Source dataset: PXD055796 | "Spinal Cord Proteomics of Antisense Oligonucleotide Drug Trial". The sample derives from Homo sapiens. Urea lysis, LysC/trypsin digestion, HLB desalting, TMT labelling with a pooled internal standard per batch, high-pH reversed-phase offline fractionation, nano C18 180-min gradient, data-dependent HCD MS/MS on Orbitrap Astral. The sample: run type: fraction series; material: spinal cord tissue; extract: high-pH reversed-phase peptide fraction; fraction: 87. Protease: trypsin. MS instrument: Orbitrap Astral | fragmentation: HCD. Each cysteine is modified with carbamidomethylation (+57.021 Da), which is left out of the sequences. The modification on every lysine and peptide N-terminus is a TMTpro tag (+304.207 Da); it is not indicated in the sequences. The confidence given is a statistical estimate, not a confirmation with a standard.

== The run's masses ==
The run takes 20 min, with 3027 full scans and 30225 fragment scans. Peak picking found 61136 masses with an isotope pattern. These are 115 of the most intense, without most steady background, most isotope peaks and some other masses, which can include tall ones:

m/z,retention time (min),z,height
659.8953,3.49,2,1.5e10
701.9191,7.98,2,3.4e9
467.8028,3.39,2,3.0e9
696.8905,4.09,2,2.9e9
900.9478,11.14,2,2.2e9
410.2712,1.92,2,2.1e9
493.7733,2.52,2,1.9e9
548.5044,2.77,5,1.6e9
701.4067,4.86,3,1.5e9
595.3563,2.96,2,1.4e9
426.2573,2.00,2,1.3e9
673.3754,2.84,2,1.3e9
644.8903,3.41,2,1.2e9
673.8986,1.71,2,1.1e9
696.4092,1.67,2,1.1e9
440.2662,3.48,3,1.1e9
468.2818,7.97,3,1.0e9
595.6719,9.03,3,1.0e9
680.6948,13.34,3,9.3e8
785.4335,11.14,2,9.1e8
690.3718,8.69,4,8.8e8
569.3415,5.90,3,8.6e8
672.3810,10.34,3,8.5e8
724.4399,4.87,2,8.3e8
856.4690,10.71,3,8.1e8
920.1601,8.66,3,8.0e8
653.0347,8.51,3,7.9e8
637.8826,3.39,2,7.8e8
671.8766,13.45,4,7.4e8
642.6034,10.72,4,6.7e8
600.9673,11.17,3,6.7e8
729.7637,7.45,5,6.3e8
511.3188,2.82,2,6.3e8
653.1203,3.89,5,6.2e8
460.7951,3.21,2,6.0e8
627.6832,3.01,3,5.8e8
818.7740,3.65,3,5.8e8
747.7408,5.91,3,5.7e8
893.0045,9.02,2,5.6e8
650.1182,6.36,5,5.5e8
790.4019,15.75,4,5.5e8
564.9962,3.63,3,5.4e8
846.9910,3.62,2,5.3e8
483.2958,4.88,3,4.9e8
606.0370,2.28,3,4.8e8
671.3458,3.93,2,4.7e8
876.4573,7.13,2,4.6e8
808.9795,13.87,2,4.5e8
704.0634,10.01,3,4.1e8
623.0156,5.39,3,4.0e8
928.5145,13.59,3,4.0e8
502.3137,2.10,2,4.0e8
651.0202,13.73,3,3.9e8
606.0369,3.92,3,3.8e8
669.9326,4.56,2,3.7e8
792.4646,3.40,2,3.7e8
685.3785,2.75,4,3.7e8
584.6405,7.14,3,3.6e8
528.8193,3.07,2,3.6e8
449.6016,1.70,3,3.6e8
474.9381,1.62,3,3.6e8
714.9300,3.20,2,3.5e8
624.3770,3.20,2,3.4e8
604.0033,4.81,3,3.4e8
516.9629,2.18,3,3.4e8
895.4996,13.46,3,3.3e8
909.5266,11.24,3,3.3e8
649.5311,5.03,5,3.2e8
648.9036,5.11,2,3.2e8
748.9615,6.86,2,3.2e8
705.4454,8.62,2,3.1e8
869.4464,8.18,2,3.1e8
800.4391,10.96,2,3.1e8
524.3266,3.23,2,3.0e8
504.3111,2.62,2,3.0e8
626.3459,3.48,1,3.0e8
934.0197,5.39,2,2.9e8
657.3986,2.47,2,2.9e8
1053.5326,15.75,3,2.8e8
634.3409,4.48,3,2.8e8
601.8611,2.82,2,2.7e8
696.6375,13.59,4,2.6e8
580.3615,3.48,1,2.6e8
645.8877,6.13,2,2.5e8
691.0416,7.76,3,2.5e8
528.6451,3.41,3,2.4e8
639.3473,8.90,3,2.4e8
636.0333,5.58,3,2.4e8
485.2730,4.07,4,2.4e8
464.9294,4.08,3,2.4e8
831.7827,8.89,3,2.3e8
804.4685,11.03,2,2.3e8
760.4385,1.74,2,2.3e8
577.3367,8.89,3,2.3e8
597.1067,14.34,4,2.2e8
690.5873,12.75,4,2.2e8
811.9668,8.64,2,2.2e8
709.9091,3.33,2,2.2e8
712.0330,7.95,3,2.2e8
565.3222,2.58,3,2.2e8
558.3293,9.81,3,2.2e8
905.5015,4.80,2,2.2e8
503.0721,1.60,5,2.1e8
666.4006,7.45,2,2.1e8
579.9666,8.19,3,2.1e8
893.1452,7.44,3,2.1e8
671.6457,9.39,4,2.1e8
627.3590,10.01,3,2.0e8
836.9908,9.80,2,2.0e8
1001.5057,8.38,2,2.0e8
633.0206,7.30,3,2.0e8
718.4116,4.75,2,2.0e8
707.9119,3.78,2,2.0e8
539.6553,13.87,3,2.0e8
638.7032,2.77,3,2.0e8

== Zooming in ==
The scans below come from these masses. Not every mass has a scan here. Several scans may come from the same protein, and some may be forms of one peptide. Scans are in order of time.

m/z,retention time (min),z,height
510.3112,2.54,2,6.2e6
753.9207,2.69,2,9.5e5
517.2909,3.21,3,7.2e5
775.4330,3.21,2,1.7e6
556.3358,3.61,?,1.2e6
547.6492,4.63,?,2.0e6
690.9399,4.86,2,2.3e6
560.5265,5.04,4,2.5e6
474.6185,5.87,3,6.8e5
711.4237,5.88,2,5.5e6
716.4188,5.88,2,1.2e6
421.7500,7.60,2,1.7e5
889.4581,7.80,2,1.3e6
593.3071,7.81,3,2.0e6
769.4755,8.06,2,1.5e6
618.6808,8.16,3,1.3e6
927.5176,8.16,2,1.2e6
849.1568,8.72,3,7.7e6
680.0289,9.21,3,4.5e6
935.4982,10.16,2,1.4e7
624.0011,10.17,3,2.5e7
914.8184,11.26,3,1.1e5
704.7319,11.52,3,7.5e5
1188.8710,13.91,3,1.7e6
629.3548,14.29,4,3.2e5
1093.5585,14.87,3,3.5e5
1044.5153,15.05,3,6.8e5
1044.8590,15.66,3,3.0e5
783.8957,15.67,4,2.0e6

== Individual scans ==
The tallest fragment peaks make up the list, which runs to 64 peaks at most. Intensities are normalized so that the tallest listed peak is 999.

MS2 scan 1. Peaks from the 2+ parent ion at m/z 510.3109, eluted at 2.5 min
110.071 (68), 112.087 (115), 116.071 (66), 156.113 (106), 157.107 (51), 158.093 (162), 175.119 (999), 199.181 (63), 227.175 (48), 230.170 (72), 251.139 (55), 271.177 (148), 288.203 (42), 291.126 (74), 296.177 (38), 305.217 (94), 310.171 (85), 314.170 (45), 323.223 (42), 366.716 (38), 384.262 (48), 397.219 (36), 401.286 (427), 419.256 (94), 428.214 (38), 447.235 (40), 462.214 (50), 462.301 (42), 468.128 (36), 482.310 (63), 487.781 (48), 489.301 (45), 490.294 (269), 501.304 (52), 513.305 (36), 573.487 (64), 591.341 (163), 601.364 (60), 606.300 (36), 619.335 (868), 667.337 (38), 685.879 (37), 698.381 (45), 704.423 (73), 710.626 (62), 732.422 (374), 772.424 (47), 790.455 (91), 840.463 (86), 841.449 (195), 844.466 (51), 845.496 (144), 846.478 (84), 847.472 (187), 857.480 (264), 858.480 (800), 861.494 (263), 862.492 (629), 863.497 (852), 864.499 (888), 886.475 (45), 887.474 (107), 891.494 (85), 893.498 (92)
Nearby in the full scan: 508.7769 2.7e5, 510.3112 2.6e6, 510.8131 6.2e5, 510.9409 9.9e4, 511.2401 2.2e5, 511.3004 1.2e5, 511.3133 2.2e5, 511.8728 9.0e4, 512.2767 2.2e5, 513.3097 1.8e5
Likeliest peptide: unassigned

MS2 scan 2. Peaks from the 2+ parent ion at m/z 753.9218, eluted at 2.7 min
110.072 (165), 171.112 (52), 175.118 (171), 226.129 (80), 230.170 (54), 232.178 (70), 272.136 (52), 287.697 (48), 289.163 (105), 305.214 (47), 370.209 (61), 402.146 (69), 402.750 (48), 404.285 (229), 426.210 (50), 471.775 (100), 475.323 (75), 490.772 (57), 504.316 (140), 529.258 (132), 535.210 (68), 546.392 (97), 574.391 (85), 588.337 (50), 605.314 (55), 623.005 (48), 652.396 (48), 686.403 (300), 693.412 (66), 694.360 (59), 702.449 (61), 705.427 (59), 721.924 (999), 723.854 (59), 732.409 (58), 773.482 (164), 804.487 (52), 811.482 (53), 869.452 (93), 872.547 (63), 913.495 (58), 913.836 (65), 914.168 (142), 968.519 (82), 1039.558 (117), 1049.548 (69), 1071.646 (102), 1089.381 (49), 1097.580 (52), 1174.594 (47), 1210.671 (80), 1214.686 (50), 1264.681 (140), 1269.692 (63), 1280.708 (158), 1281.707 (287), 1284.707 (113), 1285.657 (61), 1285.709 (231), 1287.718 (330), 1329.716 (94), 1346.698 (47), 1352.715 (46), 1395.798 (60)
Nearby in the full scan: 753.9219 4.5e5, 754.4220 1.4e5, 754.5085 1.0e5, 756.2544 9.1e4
Likeliest peptide: VAVQAVQAM[Oxidation]NR
Probability: 0.99
Source protein: Guanylate kinase (GUK1, Q16774)
Annotated peaks:
721.924,prec-CH4SO++
404.285,b1
175.118,y1
773.482,b5
289.163,y2
1071.646,b8
546.392,a3
574.391,b3
475.323,b2
872.547,b6
702.449,b4
272.136,y2-NH3
305.214,cleaved tag

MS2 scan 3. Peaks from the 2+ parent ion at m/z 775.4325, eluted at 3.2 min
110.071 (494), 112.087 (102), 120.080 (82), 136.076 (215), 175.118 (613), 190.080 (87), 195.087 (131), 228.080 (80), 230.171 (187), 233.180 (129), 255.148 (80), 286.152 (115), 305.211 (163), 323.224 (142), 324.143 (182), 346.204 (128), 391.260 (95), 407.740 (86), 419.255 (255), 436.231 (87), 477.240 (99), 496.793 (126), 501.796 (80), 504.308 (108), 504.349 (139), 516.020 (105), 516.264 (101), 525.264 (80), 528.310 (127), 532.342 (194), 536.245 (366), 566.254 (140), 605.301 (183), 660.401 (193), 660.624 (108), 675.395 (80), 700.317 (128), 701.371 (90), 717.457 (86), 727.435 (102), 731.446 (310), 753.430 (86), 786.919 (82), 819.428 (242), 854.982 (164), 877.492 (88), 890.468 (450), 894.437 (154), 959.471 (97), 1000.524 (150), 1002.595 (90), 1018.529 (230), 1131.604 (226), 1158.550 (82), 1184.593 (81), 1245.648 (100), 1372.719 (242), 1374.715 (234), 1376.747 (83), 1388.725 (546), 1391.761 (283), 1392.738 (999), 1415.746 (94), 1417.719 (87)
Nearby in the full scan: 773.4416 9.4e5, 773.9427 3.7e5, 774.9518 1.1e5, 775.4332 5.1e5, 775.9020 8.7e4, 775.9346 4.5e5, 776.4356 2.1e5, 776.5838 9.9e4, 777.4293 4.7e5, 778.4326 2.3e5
Likeliest peptide: NIQATLGASSQR
Probability: 0.99
Source protein: Scavenger receptor class A member 3 (SCARA3, Q6AZY7)
Annotated peaks:
175.118,y1
890.468,y9
731.446,b4
419.255,b1
819.428,y8
1018.529,y10
1131.604,y11
532.342,b2
660.401,b3
605.301,y6
1000.524,y10-H2O
504.349,a2
286.152,y2-NH3
112.087,imm. R-NH3
477.240,y4
391.260,a1
701.371,y7-NH3
1002.595,b7

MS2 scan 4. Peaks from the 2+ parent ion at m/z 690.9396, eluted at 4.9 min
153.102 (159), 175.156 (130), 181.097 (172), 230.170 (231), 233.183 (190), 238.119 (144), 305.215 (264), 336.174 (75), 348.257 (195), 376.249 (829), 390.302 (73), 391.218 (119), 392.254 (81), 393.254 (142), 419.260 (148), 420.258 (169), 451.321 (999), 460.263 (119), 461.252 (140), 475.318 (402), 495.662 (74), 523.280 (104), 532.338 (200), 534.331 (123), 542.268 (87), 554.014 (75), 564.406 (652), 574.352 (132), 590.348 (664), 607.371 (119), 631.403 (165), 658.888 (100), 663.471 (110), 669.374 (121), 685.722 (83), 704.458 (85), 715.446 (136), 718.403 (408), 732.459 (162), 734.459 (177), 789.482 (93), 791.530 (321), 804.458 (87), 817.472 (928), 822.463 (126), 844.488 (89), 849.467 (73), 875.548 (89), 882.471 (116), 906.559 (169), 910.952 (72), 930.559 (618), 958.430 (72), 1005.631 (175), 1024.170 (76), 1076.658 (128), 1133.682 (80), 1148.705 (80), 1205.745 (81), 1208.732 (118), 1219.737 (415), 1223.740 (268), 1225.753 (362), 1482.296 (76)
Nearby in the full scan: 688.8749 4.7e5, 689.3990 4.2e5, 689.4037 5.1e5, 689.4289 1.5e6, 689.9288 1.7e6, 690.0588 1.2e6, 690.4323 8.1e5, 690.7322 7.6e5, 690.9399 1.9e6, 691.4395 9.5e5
Likeliest peptide: AVDQVIK
Probability: 0.99
Source protein: Phosphatidylinositol 4-phosphate 3-kinase C2 domain-containing subunit alpha (PIK3C2A, O00443)
Annotated peaks:
451.321,y1
817.472,b5
376.249,b1
590.348,b3
564.406,y2
930.559,b6
718.403,b4
475.318,b2
791.530,y4
305.215,cleaved tag
348.257,a1
1005.631,y6
906.559,y5
663.471,y3
789.482,a5

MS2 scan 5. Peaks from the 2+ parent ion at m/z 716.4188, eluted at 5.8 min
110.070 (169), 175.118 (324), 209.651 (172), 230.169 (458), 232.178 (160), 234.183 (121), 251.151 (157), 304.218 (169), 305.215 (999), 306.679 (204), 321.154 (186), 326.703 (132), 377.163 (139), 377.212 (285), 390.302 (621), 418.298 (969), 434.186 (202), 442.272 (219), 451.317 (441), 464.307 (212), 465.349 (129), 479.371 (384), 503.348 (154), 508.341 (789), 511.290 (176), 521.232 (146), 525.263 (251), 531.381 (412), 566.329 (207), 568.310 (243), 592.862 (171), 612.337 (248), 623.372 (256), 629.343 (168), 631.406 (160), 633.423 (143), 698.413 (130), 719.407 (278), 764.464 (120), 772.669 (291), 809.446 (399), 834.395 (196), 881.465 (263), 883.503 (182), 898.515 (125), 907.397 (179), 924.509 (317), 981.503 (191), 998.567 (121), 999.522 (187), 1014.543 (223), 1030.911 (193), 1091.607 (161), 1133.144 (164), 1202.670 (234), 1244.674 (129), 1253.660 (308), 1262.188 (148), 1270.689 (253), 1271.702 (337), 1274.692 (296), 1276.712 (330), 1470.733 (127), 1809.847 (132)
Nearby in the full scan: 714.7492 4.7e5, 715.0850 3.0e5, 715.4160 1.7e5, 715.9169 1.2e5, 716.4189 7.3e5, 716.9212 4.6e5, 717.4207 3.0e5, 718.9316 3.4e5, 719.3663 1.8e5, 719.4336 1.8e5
Likeliest peptide: ILYDDGK
Probability: 0.98
Source protein: Receptor-type tyrosine-protein phosphatase delta (PTPRD, P23468)
Annotated peaks:
305.215,cleaved tag
418.298,b1
508.341,y2
390.302,a1
451.317,y1
531.381,b2
924.509,b5
623.372,y3
1014.543,y6
981.503,b6

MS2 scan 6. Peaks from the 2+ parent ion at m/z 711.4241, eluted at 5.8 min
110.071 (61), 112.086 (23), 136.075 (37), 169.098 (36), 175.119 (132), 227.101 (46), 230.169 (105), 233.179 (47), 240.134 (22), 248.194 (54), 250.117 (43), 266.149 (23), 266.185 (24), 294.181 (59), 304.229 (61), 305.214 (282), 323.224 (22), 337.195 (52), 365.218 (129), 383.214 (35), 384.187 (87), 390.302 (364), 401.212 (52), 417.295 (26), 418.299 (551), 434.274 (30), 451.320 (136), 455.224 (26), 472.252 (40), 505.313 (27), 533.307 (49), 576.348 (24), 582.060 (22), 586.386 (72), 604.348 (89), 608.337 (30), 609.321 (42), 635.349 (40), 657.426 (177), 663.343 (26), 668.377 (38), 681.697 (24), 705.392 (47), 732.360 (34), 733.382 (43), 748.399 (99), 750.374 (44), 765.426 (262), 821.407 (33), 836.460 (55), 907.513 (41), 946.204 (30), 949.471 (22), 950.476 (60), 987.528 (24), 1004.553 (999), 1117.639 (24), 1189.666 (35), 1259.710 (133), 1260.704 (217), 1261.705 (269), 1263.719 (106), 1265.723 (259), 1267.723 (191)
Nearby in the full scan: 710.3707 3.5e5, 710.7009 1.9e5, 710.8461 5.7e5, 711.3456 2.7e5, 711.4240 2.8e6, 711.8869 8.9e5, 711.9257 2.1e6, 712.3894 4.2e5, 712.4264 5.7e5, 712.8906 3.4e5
Likeliest peptide: LPAAPPVAPER
Probability: 0.99
Source protein: Reticulon-4 (RTN4, Q9NQC3)
Annotated peaks:
1004.553,y10
418.299,b1
390.302,a1
305.214,cleaved tag
765.426,y7
657.426,b4
175.119,y1
365.218,internal-APPV
748.399,y7-NH3
384.187,y3-NH3
586.386,b3
294.181,internal-PPV
836.460,y8
401.212,y3
533.307,internal-PAAPPV
227.101,internal-PE
907.513,y9
472.252,y4
668.377,y6
169.098,internal-PA
383.214,y7++
455.224,y4-NH3
987.528,y10-NH3
112.086,imm. R-NH3
266.149,internal-APP
240.134,internal-PAA

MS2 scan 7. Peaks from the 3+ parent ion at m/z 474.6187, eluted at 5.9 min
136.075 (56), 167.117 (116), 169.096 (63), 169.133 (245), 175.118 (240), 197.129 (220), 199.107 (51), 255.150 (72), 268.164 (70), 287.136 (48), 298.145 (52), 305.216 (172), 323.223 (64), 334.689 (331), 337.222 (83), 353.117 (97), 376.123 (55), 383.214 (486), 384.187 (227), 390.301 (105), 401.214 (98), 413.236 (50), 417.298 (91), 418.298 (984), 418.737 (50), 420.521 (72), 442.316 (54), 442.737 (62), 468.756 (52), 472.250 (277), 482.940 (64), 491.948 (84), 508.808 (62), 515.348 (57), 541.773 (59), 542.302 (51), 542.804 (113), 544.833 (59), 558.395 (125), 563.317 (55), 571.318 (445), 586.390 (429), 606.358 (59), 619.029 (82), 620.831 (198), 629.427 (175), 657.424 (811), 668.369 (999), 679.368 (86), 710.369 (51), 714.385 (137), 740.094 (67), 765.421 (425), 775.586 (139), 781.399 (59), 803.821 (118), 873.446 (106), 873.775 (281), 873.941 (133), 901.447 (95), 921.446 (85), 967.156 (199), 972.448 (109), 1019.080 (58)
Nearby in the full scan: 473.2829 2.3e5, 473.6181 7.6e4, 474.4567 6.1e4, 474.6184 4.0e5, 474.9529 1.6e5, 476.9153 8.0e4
Same neutral mass as scan 6, at another charge and at about the same time. Shared peaks include that scan's b3, b4, y1, y3, y4, y6, y7 and y7++.
Likeliest peptide: LPAAPPVAPER
Probability: 0.99
Source protein: Reticulon-4 (RTN4, Q9NQC3)
Annotated peaks:
668.369,y6
418.298,b1
657.424,b4
383.214,y7++
571.318,y5
586.390,b3
765.421,y7
334.689,y6++
472.250,y4
169.133,internal-PV-CO
175.118,y1
384.187,y3-NH3
197.129,internal-PV
629.427,a4
305.216,cleaved tag
558.395,a3
390.301,a1
401.214,y3
268.164,internal-PVA
169.096,internal-PA
515.348,b2
418.737,y8++
287.136,y2-NH3

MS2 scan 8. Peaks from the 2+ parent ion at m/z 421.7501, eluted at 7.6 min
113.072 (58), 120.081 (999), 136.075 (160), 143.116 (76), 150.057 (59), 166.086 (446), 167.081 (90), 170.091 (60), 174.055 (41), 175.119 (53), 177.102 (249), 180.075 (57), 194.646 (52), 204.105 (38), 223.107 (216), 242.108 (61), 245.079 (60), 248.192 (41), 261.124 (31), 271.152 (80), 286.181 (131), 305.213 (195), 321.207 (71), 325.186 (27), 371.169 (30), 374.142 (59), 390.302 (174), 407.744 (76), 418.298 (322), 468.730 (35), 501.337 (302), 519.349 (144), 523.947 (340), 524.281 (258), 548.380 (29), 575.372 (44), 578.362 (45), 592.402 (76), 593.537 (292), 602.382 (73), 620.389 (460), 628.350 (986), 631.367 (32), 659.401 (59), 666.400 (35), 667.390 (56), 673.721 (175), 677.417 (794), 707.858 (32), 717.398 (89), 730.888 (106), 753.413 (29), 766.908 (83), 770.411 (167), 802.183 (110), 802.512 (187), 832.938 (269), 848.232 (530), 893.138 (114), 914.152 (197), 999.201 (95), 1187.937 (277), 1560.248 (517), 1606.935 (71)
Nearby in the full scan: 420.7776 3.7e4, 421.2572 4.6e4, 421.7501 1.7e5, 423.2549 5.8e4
Likeliest peptide: unassigned

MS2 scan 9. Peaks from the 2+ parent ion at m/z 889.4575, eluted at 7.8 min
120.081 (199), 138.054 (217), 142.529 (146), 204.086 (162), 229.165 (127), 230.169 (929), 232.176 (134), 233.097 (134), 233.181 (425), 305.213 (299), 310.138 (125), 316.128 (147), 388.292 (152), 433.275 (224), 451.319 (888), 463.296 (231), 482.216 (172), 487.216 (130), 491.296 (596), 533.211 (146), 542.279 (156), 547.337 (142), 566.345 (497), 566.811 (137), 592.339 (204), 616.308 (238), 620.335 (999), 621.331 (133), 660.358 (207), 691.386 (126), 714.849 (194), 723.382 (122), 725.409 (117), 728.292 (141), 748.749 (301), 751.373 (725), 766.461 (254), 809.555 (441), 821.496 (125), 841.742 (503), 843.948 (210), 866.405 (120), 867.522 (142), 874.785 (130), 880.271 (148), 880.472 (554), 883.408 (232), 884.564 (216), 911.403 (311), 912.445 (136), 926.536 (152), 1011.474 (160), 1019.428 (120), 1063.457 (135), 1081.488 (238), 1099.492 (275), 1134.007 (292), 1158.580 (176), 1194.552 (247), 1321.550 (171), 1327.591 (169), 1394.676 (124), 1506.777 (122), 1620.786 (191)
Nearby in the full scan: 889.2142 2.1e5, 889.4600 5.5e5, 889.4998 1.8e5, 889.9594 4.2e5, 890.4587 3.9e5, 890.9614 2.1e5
Likeliest peptide: WEMCTSIDK
Probability: 0.99
Source protein: Tissue alpha-L-fucosidase (FUCA1, P04066)
Annotated peaks:
620.335,b2
451.319,y1
751.373,b3
491.296,b1
566.345,y2
911.403,b4
305.213,cleaved tag
1099.492,b6
766.461,y4
1194.552,b7-H2O
1081.488,b6-H2O
883.408,a4
463.296,a1
592.339,a2
1158.580,y7
1327.591,b8
723.382,a3

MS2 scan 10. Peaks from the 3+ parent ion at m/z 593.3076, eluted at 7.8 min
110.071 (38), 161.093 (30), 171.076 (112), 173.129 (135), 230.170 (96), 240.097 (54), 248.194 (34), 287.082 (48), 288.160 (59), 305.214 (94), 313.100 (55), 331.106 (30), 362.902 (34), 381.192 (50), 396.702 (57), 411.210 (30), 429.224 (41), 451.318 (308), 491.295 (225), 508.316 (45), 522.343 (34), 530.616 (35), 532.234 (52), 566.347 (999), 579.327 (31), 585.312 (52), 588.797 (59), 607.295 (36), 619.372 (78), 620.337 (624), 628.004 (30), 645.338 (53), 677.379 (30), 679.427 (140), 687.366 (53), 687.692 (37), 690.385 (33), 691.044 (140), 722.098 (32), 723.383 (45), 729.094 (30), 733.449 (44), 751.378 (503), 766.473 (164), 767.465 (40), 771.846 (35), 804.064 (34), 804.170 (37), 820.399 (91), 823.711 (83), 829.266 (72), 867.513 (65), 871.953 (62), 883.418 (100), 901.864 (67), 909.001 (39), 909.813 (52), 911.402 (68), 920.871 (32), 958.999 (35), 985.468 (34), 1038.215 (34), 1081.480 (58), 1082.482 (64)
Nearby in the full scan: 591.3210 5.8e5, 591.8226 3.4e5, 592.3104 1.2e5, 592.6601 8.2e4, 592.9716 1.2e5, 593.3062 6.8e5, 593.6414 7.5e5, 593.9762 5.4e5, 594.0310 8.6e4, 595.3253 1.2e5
Same neutral mass as scan 9, at another charge and at about the same time. Shared peaks include that scan's b1, b2, b3, b4, y1 and y2.
Likeliest peptide: WEMCTSIDK
Probability: 0.99
Source protein: Tissue alpha-L-fucosidase (FUCA1, P04066)
Annotated peaks:
566.347,y2
620.337,b2
751.378,b3
451.318,y1
491.295,b1
679.427,y3
883.418,a4
305.214,cleaved tag
911.402,b4
867.513,y5
1082.482,b6-H2O M+1
1081.480,b6-H2O
723.383,a3

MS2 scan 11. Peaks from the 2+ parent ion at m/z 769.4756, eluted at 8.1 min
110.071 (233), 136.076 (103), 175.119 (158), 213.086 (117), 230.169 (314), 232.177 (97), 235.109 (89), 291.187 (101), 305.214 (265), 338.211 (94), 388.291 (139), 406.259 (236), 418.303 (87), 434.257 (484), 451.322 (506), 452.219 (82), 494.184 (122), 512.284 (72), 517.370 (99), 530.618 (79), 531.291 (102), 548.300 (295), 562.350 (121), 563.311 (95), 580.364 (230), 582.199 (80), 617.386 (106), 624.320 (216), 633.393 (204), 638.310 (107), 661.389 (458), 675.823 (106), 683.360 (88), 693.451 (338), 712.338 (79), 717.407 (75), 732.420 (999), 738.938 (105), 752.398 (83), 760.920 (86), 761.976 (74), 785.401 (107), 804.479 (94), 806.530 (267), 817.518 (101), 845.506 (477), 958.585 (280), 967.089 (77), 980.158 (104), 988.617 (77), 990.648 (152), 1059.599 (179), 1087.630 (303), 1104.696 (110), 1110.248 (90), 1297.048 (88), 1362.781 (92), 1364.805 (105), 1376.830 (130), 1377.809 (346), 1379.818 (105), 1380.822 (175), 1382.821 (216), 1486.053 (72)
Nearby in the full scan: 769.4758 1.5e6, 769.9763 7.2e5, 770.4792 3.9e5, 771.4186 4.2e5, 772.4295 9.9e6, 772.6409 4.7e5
Likeliest peptide: ENLAILEK
Probability: 0.50
Close rivals: ENLALLEK (0.50)
The I/L forms fit the peaks equally well.
Source protein: Ubiquitin-conjugating enzyme E2 Q1 (UBE2Q1, Q7Z7E8) (or a close relative)
Annotated peaks for the first candidate:
732.420,b4
451.322,y1
434.257,b1
845.506,b5
661.389,b3
693.451,y3
1087.630,b7
548.300,b2
958.585,b6
806.530,y4
305.214,cleaved tag
406.259,a1
580.364,y2
633.393,a3
990.648,y6
562.350,y2-H2O
1104.696,y7

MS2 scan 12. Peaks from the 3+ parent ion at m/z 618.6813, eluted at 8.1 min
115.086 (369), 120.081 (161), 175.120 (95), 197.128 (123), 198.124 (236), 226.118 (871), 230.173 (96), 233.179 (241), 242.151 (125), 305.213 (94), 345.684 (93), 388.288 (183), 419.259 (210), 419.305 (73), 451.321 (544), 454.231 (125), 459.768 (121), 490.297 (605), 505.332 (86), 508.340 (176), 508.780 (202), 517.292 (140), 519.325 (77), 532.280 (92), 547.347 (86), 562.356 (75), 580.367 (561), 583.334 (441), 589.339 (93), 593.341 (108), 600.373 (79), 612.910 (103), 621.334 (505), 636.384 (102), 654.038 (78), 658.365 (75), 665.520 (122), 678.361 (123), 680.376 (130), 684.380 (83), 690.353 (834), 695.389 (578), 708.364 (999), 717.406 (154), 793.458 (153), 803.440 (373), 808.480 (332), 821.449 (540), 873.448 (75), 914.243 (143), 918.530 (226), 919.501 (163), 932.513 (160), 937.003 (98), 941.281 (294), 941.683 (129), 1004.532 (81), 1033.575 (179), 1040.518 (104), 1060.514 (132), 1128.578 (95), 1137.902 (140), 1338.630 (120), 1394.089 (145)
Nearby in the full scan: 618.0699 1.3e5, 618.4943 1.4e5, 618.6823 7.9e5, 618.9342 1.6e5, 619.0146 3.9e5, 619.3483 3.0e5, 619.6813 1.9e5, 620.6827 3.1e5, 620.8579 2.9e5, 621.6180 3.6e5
Likeliest peptide: NAMSLPQLN[Deamidated]EK
Probability: 0.99
Source protein: Cdc42 effector protein 4 (CDC42EP4, Q9H3Q1)
Annotated peaks:
708.364,b4
226.118,internal-PQ
690.353,b4-H2O
490.297,b2
695.389,y3
580.367,y2
451.321,y1
821.449,b5
621.334,b3
803.440,b5-H2O
808.480,y4
198.124,internal-PQ-CO
918.530,y5-H2O
419.259,b1
508.780,y6-NH3++
1033.575,y6
919.501,y5-NH3
793.458,a5
517.292,y6++
680.376,a4
242.151,internal-QL
454.231,internal-PQLN[Deamidated]
678.361,y3-NH3
459.768,y5-H2O++
593.341,a3
305.213,cleaved tag
562.356,y2-H2O

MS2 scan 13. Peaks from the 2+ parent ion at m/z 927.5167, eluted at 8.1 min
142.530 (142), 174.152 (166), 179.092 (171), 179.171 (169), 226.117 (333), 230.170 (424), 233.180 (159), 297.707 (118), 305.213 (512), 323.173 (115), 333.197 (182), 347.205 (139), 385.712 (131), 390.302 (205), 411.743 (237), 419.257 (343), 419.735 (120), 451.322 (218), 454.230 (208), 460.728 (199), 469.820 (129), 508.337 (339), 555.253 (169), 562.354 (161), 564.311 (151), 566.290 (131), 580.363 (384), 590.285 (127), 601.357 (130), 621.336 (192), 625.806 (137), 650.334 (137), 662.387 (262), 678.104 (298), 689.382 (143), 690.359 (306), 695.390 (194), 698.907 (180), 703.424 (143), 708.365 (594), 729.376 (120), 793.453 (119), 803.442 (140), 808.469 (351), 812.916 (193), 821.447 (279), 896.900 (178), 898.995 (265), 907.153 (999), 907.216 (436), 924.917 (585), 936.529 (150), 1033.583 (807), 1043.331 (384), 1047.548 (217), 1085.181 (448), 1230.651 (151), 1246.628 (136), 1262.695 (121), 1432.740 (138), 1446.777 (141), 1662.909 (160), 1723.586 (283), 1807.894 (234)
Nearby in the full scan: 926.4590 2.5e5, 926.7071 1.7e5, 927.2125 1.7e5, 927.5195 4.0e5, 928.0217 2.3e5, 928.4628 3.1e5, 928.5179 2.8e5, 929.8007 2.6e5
Same neutral mass as scan 12, in a different charge state and at about the same time. Shared peaks include scan 12's b3, b4, b5, y1, y2, y3, y4 and y6.
Likeliest peptide: NAMSLPQLN[Deamidated]EK
Probability: 0.99
Source protein: Cdc42 effector protein 4 (CDC42EP4, Q9H3Q1)
Annotated peaks:
1033.583,y6
708.365,b4
305.213,cleaved tag
580.363,y2
808.469,y4
419.257,b1
690.359,b4-H2O
821.447,b5
451.322,y1
454.230,internal-PQLN[Deamidated]
695.390,y3
621.336,b3
562.354,y2-H2O
936.529,y5
803.442,b5-H2O
793.453,a5

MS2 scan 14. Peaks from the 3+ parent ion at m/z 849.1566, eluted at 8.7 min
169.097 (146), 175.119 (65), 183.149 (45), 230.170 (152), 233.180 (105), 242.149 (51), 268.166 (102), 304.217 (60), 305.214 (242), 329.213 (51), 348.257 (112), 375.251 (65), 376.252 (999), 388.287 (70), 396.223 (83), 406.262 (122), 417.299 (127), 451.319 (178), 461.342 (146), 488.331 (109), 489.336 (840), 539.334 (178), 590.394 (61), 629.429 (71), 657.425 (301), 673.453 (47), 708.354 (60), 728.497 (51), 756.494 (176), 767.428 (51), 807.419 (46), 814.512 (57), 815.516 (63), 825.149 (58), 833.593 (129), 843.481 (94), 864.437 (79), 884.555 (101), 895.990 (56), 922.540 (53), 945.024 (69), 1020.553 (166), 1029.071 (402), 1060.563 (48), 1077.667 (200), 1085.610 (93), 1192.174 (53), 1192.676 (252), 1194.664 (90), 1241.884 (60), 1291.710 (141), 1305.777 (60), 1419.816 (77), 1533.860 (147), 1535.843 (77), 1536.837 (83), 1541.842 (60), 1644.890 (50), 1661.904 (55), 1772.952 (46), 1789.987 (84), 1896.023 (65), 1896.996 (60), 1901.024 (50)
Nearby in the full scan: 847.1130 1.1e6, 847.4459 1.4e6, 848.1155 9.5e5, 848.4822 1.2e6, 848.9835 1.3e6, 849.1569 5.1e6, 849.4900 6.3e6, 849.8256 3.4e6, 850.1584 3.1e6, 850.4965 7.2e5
Likeliest peptide: ALPAVQQNNLDEDLIRK
Probability: 0.99
Source protein: Ubiquitin-like modifier-activating enzyme 1 (UBA1, P22314)
Annotated peaks:
376.252,b1
489.336,b2
1029.071,y15++
657.425,b4
1192.676,y7
305.214,cleaved tag
1077.667,y6
451.319,y1
539.334,y6++
756.494,b5
1020.553,y15-NH3++
1533.860,y10
461.342,a2
169.097,internal-PA
833.593,y4
417.299,y4++
348.257,a1
268.166,internal-PAV
884.555,b6
843.481,prec-NH3+++
1085.610,y16++
1789.987,y12
396.223,internal-PAVQ
1419.816,y9
629.429,a4
945.024,y13++
590.394,y2-NH3
304.217,y2++
1305.777,y8
1661.904,y11
767.428,y10++
728.497,a5
1644.890,y11-NH3
1772.952,y12-NH3

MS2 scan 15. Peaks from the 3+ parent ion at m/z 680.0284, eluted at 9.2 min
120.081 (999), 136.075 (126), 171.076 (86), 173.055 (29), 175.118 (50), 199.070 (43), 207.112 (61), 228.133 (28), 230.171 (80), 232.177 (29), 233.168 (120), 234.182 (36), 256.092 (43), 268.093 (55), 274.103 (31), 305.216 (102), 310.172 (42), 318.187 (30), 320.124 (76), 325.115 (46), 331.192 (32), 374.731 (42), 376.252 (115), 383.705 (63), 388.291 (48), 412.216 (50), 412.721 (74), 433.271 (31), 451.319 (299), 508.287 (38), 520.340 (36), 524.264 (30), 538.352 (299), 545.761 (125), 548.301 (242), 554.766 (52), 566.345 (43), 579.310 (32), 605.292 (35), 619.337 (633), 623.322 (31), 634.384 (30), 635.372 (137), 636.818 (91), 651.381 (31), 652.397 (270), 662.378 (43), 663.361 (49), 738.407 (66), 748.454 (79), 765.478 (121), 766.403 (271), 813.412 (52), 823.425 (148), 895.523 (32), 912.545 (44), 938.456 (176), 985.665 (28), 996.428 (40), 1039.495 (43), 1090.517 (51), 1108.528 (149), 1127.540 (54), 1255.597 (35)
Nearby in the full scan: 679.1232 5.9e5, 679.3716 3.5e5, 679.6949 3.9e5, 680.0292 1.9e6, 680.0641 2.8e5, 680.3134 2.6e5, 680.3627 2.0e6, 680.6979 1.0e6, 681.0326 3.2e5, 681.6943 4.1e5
Likeliest peptide: AGDAFGDTSFLNSK
Probability: 0.99
Source protein: Cdc42 effector protein 4 (CDC42EP4, Q9H3Q1)
Annotated peaks:
120.081,imm. F
619.337,b4
451.319,y1
538.352,y2
766.403,b5
652.397,y3
548.301,b3
938.456,b7
1108.528,b9-H2O
823.425,b6
635.372,y3-NH3
765.478,y4
376.252,b1
305.216,cleaved tag
748.454,y4-NH3
320.124,internal-FGD
738.407,a5
912.545,y5
256.092,internal-GDT-H2O
1039.495,b8
374.731,y4-NH3++
520.340,y2-H2O
1255.597,b10-H2O
895.523,y5-NH3
274.103,internal-GDT
433.271,b2
634.384,y3-H2O
318.187,y3-NH3++
173.055,internal-GD
228.133,internal-LN

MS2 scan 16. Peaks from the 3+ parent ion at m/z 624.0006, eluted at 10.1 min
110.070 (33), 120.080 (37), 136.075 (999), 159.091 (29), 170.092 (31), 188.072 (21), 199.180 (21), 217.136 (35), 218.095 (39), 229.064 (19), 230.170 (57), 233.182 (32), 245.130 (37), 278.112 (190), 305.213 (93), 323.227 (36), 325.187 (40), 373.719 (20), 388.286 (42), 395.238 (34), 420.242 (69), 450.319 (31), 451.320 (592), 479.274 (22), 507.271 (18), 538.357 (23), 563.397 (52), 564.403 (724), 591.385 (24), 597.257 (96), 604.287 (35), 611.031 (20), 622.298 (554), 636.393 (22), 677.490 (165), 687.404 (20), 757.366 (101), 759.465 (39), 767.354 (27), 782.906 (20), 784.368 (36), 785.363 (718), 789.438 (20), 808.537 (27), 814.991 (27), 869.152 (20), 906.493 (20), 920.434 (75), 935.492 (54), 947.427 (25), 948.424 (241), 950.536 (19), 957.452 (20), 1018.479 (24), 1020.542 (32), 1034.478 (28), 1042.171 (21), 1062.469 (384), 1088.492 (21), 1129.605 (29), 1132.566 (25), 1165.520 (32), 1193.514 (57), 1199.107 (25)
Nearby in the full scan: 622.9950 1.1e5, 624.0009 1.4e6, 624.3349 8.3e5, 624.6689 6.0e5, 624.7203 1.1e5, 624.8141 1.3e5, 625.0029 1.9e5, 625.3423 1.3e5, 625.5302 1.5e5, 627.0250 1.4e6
Likeliest peptide: DSDYYNMLLK
Probability: 0.99
Source protein: AP-2 complex subunit beta (AP2B1, P63010)
Annotated peaks:
136.075,imm. Y
564.403,y2
785.363,b4
451.320,y1
622.298,b3
1062.469,b6
948.424,b5
278.112,internal-YN
677.490,y3
757.366,a4
305.213,cleaved tag
920.434,a5
420.242,b1
1193.514,b7
935.492,prec++
245.130,internal-ML
604.287,b3-H2O
217.136,internal-ML-CO
1165.520,a7
1034.478,a6
767.354,b4-H2O
808.537,y4
479.274,a2
507.271,b2

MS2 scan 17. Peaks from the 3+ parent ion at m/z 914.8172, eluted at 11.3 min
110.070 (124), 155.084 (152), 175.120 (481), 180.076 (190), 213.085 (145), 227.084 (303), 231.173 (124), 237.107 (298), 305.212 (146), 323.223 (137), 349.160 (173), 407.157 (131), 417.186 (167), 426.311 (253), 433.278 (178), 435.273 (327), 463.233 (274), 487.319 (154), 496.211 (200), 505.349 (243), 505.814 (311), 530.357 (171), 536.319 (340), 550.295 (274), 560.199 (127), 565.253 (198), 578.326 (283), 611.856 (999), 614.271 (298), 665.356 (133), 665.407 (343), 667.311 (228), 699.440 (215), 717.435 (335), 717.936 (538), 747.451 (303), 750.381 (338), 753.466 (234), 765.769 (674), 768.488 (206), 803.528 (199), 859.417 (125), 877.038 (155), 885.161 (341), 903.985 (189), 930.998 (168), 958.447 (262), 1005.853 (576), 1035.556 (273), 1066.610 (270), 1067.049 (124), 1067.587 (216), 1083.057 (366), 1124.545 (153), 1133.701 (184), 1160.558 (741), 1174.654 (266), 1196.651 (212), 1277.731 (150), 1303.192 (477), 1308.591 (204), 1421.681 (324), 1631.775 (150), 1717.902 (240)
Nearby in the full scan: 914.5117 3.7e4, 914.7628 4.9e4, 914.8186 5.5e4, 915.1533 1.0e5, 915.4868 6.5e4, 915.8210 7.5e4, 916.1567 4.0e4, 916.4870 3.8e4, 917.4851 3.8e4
Likeliest peptide: CLKPDVLSQPEAMDDFIR
Probability: 0.90
Source protein: Activated CDC42 kinase 1 (TNK2, Q07912)
Annotated peaks:
611.856,b5++
717.936,b7++
175.120,y1
1083.057,y16++
435.273,y3
1421.681,y12
505.814,b3++
578.326,b2
550.295,y4
1308.591,y11
305.212,cleaved tag

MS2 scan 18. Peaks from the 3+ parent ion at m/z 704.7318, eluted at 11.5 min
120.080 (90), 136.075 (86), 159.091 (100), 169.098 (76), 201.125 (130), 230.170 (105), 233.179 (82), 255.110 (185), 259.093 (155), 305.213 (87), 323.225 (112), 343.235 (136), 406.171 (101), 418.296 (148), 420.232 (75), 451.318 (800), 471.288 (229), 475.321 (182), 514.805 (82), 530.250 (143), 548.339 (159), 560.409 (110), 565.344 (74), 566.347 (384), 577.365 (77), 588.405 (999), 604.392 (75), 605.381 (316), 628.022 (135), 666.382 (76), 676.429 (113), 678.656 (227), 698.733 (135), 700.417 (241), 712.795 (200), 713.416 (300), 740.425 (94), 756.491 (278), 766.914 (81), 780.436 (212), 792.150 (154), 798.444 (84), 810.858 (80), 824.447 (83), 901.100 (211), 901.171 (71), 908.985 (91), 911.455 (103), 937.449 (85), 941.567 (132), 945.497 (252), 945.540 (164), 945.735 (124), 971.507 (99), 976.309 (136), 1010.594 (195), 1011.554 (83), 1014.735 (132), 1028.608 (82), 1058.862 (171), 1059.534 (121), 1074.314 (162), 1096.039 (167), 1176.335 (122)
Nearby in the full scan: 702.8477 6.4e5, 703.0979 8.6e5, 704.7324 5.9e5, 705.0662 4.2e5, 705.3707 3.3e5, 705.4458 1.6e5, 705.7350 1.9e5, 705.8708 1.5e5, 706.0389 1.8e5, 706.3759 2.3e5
Likeliest peptide: IGLPANASLEEFDK
Probability: 0.99
Source protein: CCA tRNA nucleotidyltransferase 1, mitochondrial (TRNT1, Q96Q11)
Annotated peaks:
588.405,b3
451.318,y1
566.347,y2
713.416,y3
756.491,b5
1010.594,b8-H2O
475.321,b2
548.339,y2-H2O
418.296,b1
698.733,prec-H2O+++
941.567,b7
560.409,a3
971.507,y5
120.080,imm. F
305.213,cleaved tag
824.447,y4-H2O
1028.608,b8

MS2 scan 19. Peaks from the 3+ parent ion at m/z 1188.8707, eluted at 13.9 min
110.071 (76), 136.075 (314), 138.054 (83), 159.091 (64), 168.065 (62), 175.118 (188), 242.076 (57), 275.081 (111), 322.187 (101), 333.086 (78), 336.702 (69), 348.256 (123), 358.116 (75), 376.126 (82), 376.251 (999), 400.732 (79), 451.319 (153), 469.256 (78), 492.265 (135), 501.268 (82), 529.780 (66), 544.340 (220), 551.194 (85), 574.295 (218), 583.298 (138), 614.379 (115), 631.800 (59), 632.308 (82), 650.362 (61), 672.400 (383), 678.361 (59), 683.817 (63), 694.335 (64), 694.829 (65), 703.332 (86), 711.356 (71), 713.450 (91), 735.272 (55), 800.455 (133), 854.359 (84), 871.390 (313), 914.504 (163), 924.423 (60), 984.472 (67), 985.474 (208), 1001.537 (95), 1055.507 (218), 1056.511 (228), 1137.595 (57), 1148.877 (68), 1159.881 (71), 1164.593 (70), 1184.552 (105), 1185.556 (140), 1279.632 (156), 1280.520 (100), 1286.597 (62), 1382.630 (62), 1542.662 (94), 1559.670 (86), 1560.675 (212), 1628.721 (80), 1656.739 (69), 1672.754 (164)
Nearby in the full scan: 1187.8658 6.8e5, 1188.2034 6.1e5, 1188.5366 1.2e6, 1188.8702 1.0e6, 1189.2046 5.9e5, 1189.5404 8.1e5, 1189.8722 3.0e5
Likeliest peptide: APAQQNSYDCGMYVICNTEALCQNFFR picked at isotope +3
Probability: 0.99
Source protein: Sentrin-specific protease 8 (SENP8, Q96LD8)
Annotated peaks:
376.251,b1
672.400,b4
136.075,imm. Y
871.390,y6
1056.511,y8 M+1
544.340,b3
1055.507,y8
1560.675,y12 M+1
985.474,y7 M+1
175.118,y1
1672.754,y13
914.504,b6
1279.632,b9
1185.556,y9 M+1
583.298,y4
800.455,b5
348.256,a1
275.081,internal-CN
1184.552,y9
322.187,y2
1001.537,b7
1559.670,y12
854.359,y6-NH3
376.126,internal-CNT
333.086,internal-DCG
469.256,y3
358.116,internal-CNT-H2O
711.356,y5
1164.593,b8
984.472,y7
694.335,y5-NH3

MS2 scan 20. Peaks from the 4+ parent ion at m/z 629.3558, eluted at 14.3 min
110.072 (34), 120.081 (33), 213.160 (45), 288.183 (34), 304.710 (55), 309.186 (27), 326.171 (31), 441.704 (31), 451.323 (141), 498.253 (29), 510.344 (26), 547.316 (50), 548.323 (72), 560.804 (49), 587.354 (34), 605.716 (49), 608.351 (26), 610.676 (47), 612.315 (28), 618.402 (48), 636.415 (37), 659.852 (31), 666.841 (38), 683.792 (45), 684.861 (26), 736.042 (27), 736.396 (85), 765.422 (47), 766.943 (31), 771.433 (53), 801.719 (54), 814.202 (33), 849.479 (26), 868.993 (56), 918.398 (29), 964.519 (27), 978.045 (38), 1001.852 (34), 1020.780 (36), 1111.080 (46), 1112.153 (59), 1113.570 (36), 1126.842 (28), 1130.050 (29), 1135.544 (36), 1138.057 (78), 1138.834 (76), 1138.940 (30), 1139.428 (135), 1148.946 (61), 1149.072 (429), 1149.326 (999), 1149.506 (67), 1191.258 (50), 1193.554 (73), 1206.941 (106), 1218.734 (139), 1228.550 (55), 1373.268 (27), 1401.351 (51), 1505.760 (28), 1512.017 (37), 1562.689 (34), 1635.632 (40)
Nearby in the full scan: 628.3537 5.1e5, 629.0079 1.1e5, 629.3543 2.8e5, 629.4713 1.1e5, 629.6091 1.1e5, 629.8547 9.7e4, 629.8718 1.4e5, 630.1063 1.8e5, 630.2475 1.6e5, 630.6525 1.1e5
Likeliest peptide: ICSALDGVETLAITESVK
Probability: 0.60
Source protein: Phosphatidylinositol 4-phosphate 3-kinase C2 domain-containing subunit alpha (PIK3C2A, O00443), if the peptide is right
Annotated peaks:
451.323,y1
736.396,b4
766.943,y12-H2O++
964.519,b6
849.479,b5

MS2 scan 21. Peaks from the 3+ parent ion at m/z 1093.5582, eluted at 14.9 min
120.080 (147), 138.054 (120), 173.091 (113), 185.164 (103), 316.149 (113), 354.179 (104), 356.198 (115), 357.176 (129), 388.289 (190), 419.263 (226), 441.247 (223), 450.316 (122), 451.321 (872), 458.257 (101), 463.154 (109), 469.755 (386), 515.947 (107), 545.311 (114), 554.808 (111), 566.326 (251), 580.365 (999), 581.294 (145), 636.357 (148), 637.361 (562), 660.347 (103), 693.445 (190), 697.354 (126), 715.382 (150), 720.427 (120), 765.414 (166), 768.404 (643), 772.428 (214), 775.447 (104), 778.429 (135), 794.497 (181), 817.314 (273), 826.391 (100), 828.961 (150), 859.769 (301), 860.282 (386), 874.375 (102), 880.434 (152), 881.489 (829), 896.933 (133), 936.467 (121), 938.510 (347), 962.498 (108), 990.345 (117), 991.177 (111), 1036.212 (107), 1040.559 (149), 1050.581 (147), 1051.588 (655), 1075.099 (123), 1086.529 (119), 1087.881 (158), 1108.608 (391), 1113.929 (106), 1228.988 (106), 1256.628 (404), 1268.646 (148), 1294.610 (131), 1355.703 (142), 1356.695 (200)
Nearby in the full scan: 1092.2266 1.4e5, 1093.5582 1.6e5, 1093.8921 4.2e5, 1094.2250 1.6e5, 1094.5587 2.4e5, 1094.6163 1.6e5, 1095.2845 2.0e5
Likeliest peptide: NFAMIGLGCGEGGEIIVTDMDTIEK
Probability: 0.99
Source protein: Ubiquitin-like modifier-activating enzyme 1 (UBA1, P22314)
Annotated peaks:
580.365,y2
451.321,y1
881.489,b5
1051.588,b7
768.404,b4
637.361,b3
1256.628,y8
1108.608,b8
938.510,b6
566.326,b2
419.263,b1
1356.695,y9 M+1
693.445,y3
794.497,y4
1087.881,prec-NH3+++
1040.559,y6
1268.646,b9
120.080,imm. F
1355.703,y9
357.176,internal-GGEI
316.149,internal-VTD

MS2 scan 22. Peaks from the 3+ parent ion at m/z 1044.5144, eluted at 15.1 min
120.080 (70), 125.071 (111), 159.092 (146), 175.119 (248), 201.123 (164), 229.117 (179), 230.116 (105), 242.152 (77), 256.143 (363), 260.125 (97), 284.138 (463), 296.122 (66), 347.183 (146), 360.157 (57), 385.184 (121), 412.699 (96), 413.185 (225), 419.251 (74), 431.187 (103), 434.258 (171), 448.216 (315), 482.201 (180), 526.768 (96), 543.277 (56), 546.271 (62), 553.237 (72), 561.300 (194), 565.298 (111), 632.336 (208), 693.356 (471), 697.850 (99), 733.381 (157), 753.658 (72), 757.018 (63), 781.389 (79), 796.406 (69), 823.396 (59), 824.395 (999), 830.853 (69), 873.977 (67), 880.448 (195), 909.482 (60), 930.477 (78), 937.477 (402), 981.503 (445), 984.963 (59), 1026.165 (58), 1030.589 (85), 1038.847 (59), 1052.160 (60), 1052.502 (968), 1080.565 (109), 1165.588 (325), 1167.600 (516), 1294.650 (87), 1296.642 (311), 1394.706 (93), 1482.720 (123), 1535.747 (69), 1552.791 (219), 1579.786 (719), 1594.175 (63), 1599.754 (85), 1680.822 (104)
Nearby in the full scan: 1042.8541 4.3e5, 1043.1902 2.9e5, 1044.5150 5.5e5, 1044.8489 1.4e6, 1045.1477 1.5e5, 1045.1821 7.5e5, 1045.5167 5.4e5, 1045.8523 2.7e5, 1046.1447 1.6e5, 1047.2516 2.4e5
Likeliest peptide: EMQMIDLQTGTPWESVTFTALGTDR
Probability: 0.99
Source protein: Mitochondrial chaperone BCS1 (BCS1L, Q9Y276)
Annotated peaks:
824.395,b4
1052.502,b6
1579.786,y14
1167.600,y11
693.356,b3
284.138,internal-PW
981.503,y9
937.477,b5
256.143,internal-PW-CO
1165.588,b7
448.216,y4
1296.642,y12
175.119,y1
413.185,internal-PWE
1552.791,b11
632.336,y6
880.448,y8
561.300,y5
229.117,internal-ID
434.258,b1
201.123,internal-VT
733.381,y7
159.092,imm. W
1482.720,y13
385.184,internal-TPW
565.298,b2
1080.565,y10
230.116,internal-QT
1680.822,y15
431.187,y4-NH3
260.125,internal-TGT
1394.706,b9
781.389,y14-H2O++
242.152,internal-LQ
120.080,imm. F
796.406,a4
1535.747,b11-NH3
909.482,a5
1038.847,prec-NH3+++
360.157,internal-MID

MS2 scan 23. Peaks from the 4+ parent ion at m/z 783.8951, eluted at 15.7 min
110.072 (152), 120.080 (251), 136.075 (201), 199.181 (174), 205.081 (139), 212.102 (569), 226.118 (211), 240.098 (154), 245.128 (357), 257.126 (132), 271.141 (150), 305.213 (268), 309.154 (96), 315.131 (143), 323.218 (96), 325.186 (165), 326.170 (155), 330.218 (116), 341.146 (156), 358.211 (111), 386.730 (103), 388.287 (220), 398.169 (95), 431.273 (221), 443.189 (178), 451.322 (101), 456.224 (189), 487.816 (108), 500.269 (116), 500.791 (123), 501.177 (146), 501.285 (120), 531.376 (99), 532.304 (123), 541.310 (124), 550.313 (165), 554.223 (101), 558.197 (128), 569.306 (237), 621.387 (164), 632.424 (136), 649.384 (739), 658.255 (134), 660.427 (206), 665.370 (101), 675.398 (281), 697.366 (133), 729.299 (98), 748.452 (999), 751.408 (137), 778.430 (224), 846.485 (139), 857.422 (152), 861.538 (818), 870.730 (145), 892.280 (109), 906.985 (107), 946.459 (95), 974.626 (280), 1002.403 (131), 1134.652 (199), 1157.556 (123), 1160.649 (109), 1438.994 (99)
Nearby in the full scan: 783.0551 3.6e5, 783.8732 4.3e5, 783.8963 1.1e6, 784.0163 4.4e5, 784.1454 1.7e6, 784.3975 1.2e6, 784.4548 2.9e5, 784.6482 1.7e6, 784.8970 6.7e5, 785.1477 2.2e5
Likeliest peptide: GTSVVLICPQDGMEAIPNPFIQQQDA
Probability: 0.90
Source protein: U6 snRNA-associated Sm-like protein LSm7 (LSM7, Q9UK45)
Annotated peaks:
748.452,b5
861.538,b6
649.384,b4
974.626,b7
305.213,cleaved tag
120.080,imm. F
569.306,internal-PNPFI
1134.652,b8
456.224,internal-PNPF
443.189,y4-H2O
550.313,b3
325.186,internal-IPN
621.387,a4
341.146,internal-PQD
501.177,internal-CPQD
315.131,y3-H2O
205.081,y2
658.255,internal-PQDGME
697.366,internal-PNPFIQ
1157.556,y10
532.304,b3-H2O
358.211,internal-PFI
309.154,internal-PNP
946.459,y8
398.169,internal-PQDG

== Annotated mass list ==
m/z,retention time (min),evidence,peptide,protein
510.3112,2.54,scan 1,unassigned,-
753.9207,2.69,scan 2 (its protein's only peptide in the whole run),VAVQAVQAM[Oxidation]NR,GUK1 (rests on one peptide)
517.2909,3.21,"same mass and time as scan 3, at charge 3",NIQATLGASSQR,SCARA3
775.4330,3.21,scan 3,NIQATLGASSQR,SCARA3
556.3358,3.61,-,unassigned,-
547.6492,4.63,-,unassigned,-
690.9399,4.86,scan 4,AVDQVIK,PIK3C2A
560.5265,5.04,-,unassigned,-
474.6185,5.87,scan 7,LPAAPPVAPER,RTN4
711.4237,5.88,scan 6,LPAAPPVAPER,RTN4
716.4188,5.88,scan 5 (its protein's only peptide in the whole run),ILYDDGK,PTPRD (rests on one peptide)
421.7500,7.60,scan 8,unassigned,-
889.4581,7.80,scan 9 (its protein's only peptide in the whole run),WEMCTSIDK,FUCA1 (rests on one peptide)
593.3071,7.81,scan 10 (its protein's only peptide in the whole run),WEMCTSIDK,FUCA1 (rests on one peptide)
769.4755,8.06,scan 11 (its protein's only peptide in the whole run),ENLAILEK (I or L uncertain),UBE2Q1 (or a close relative) (rests on one peptide)
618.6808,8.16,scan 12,NAMSLPQLN[Deamidated]EK,CDC42EP4
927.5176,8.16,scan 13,NAMSLPQLN[Deamidated]EK,CDC42EP4
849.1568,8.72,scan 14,ALPAVQQNNLDEDLIRK,UBA1
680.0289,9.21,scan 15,AGDAFGDTSFLNSK,CDC42EP4
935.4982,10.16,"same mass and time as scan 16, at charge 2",DSDYYNMLLK,AP2B1
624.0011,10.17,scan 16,DSDYYNMLLK,AP2B1
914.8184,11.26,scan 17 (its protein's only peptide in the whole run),CLKPDVLSQPEAMDDFIR,TNK2 (rests on one peptide)
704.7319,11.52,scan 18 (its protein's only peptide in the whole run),IGLPANASLEEFDK,TRNT1 (rests on one peptide)
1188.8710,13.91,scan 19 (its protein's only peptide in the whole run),APAQQNSYDCGMYVICNTEALCQNFFR picked at isotope +3,SENP8 (rests on one peptide)
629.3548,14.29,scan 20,ICSALDGVETLAITESVK (uncertain),"PIK3C2A, if the peptide is right"
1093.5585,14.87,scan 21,NFAMIGLGCGEGGEIIVTDMDTIEK,UBA1
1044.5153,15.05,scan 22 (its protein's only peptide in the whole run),EMQMIDLQTGTPWESVTFTALGTDR,BCS1L (rests on one peptide)
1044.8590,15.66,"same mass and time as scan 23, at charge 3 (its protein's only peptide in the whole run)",GTSVVLICPQDGMEAIPNPFIQQQDA,LSM7 (rests on one peptide)
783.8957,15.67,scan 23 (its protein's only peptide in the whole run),GTSVVLICPQDGMEAIPNPFIQQQDA,LSM7 (rests on one peptide)

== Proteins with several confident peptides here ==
- Scans 12, 13 and 15: 2 peptides of Cdc42 effector protein 4 (CDC42EP4, Q9H3Q1). These scans cover residues 43-56 and 115-125 of its 356 residues.
- Scans 14 and 21: 2 peptides of Ubiquitin-like modifier-activating enzyme 1 (UBA1, P22314). These scans cover residues 369-385 and 486-510 of its 1058 residues.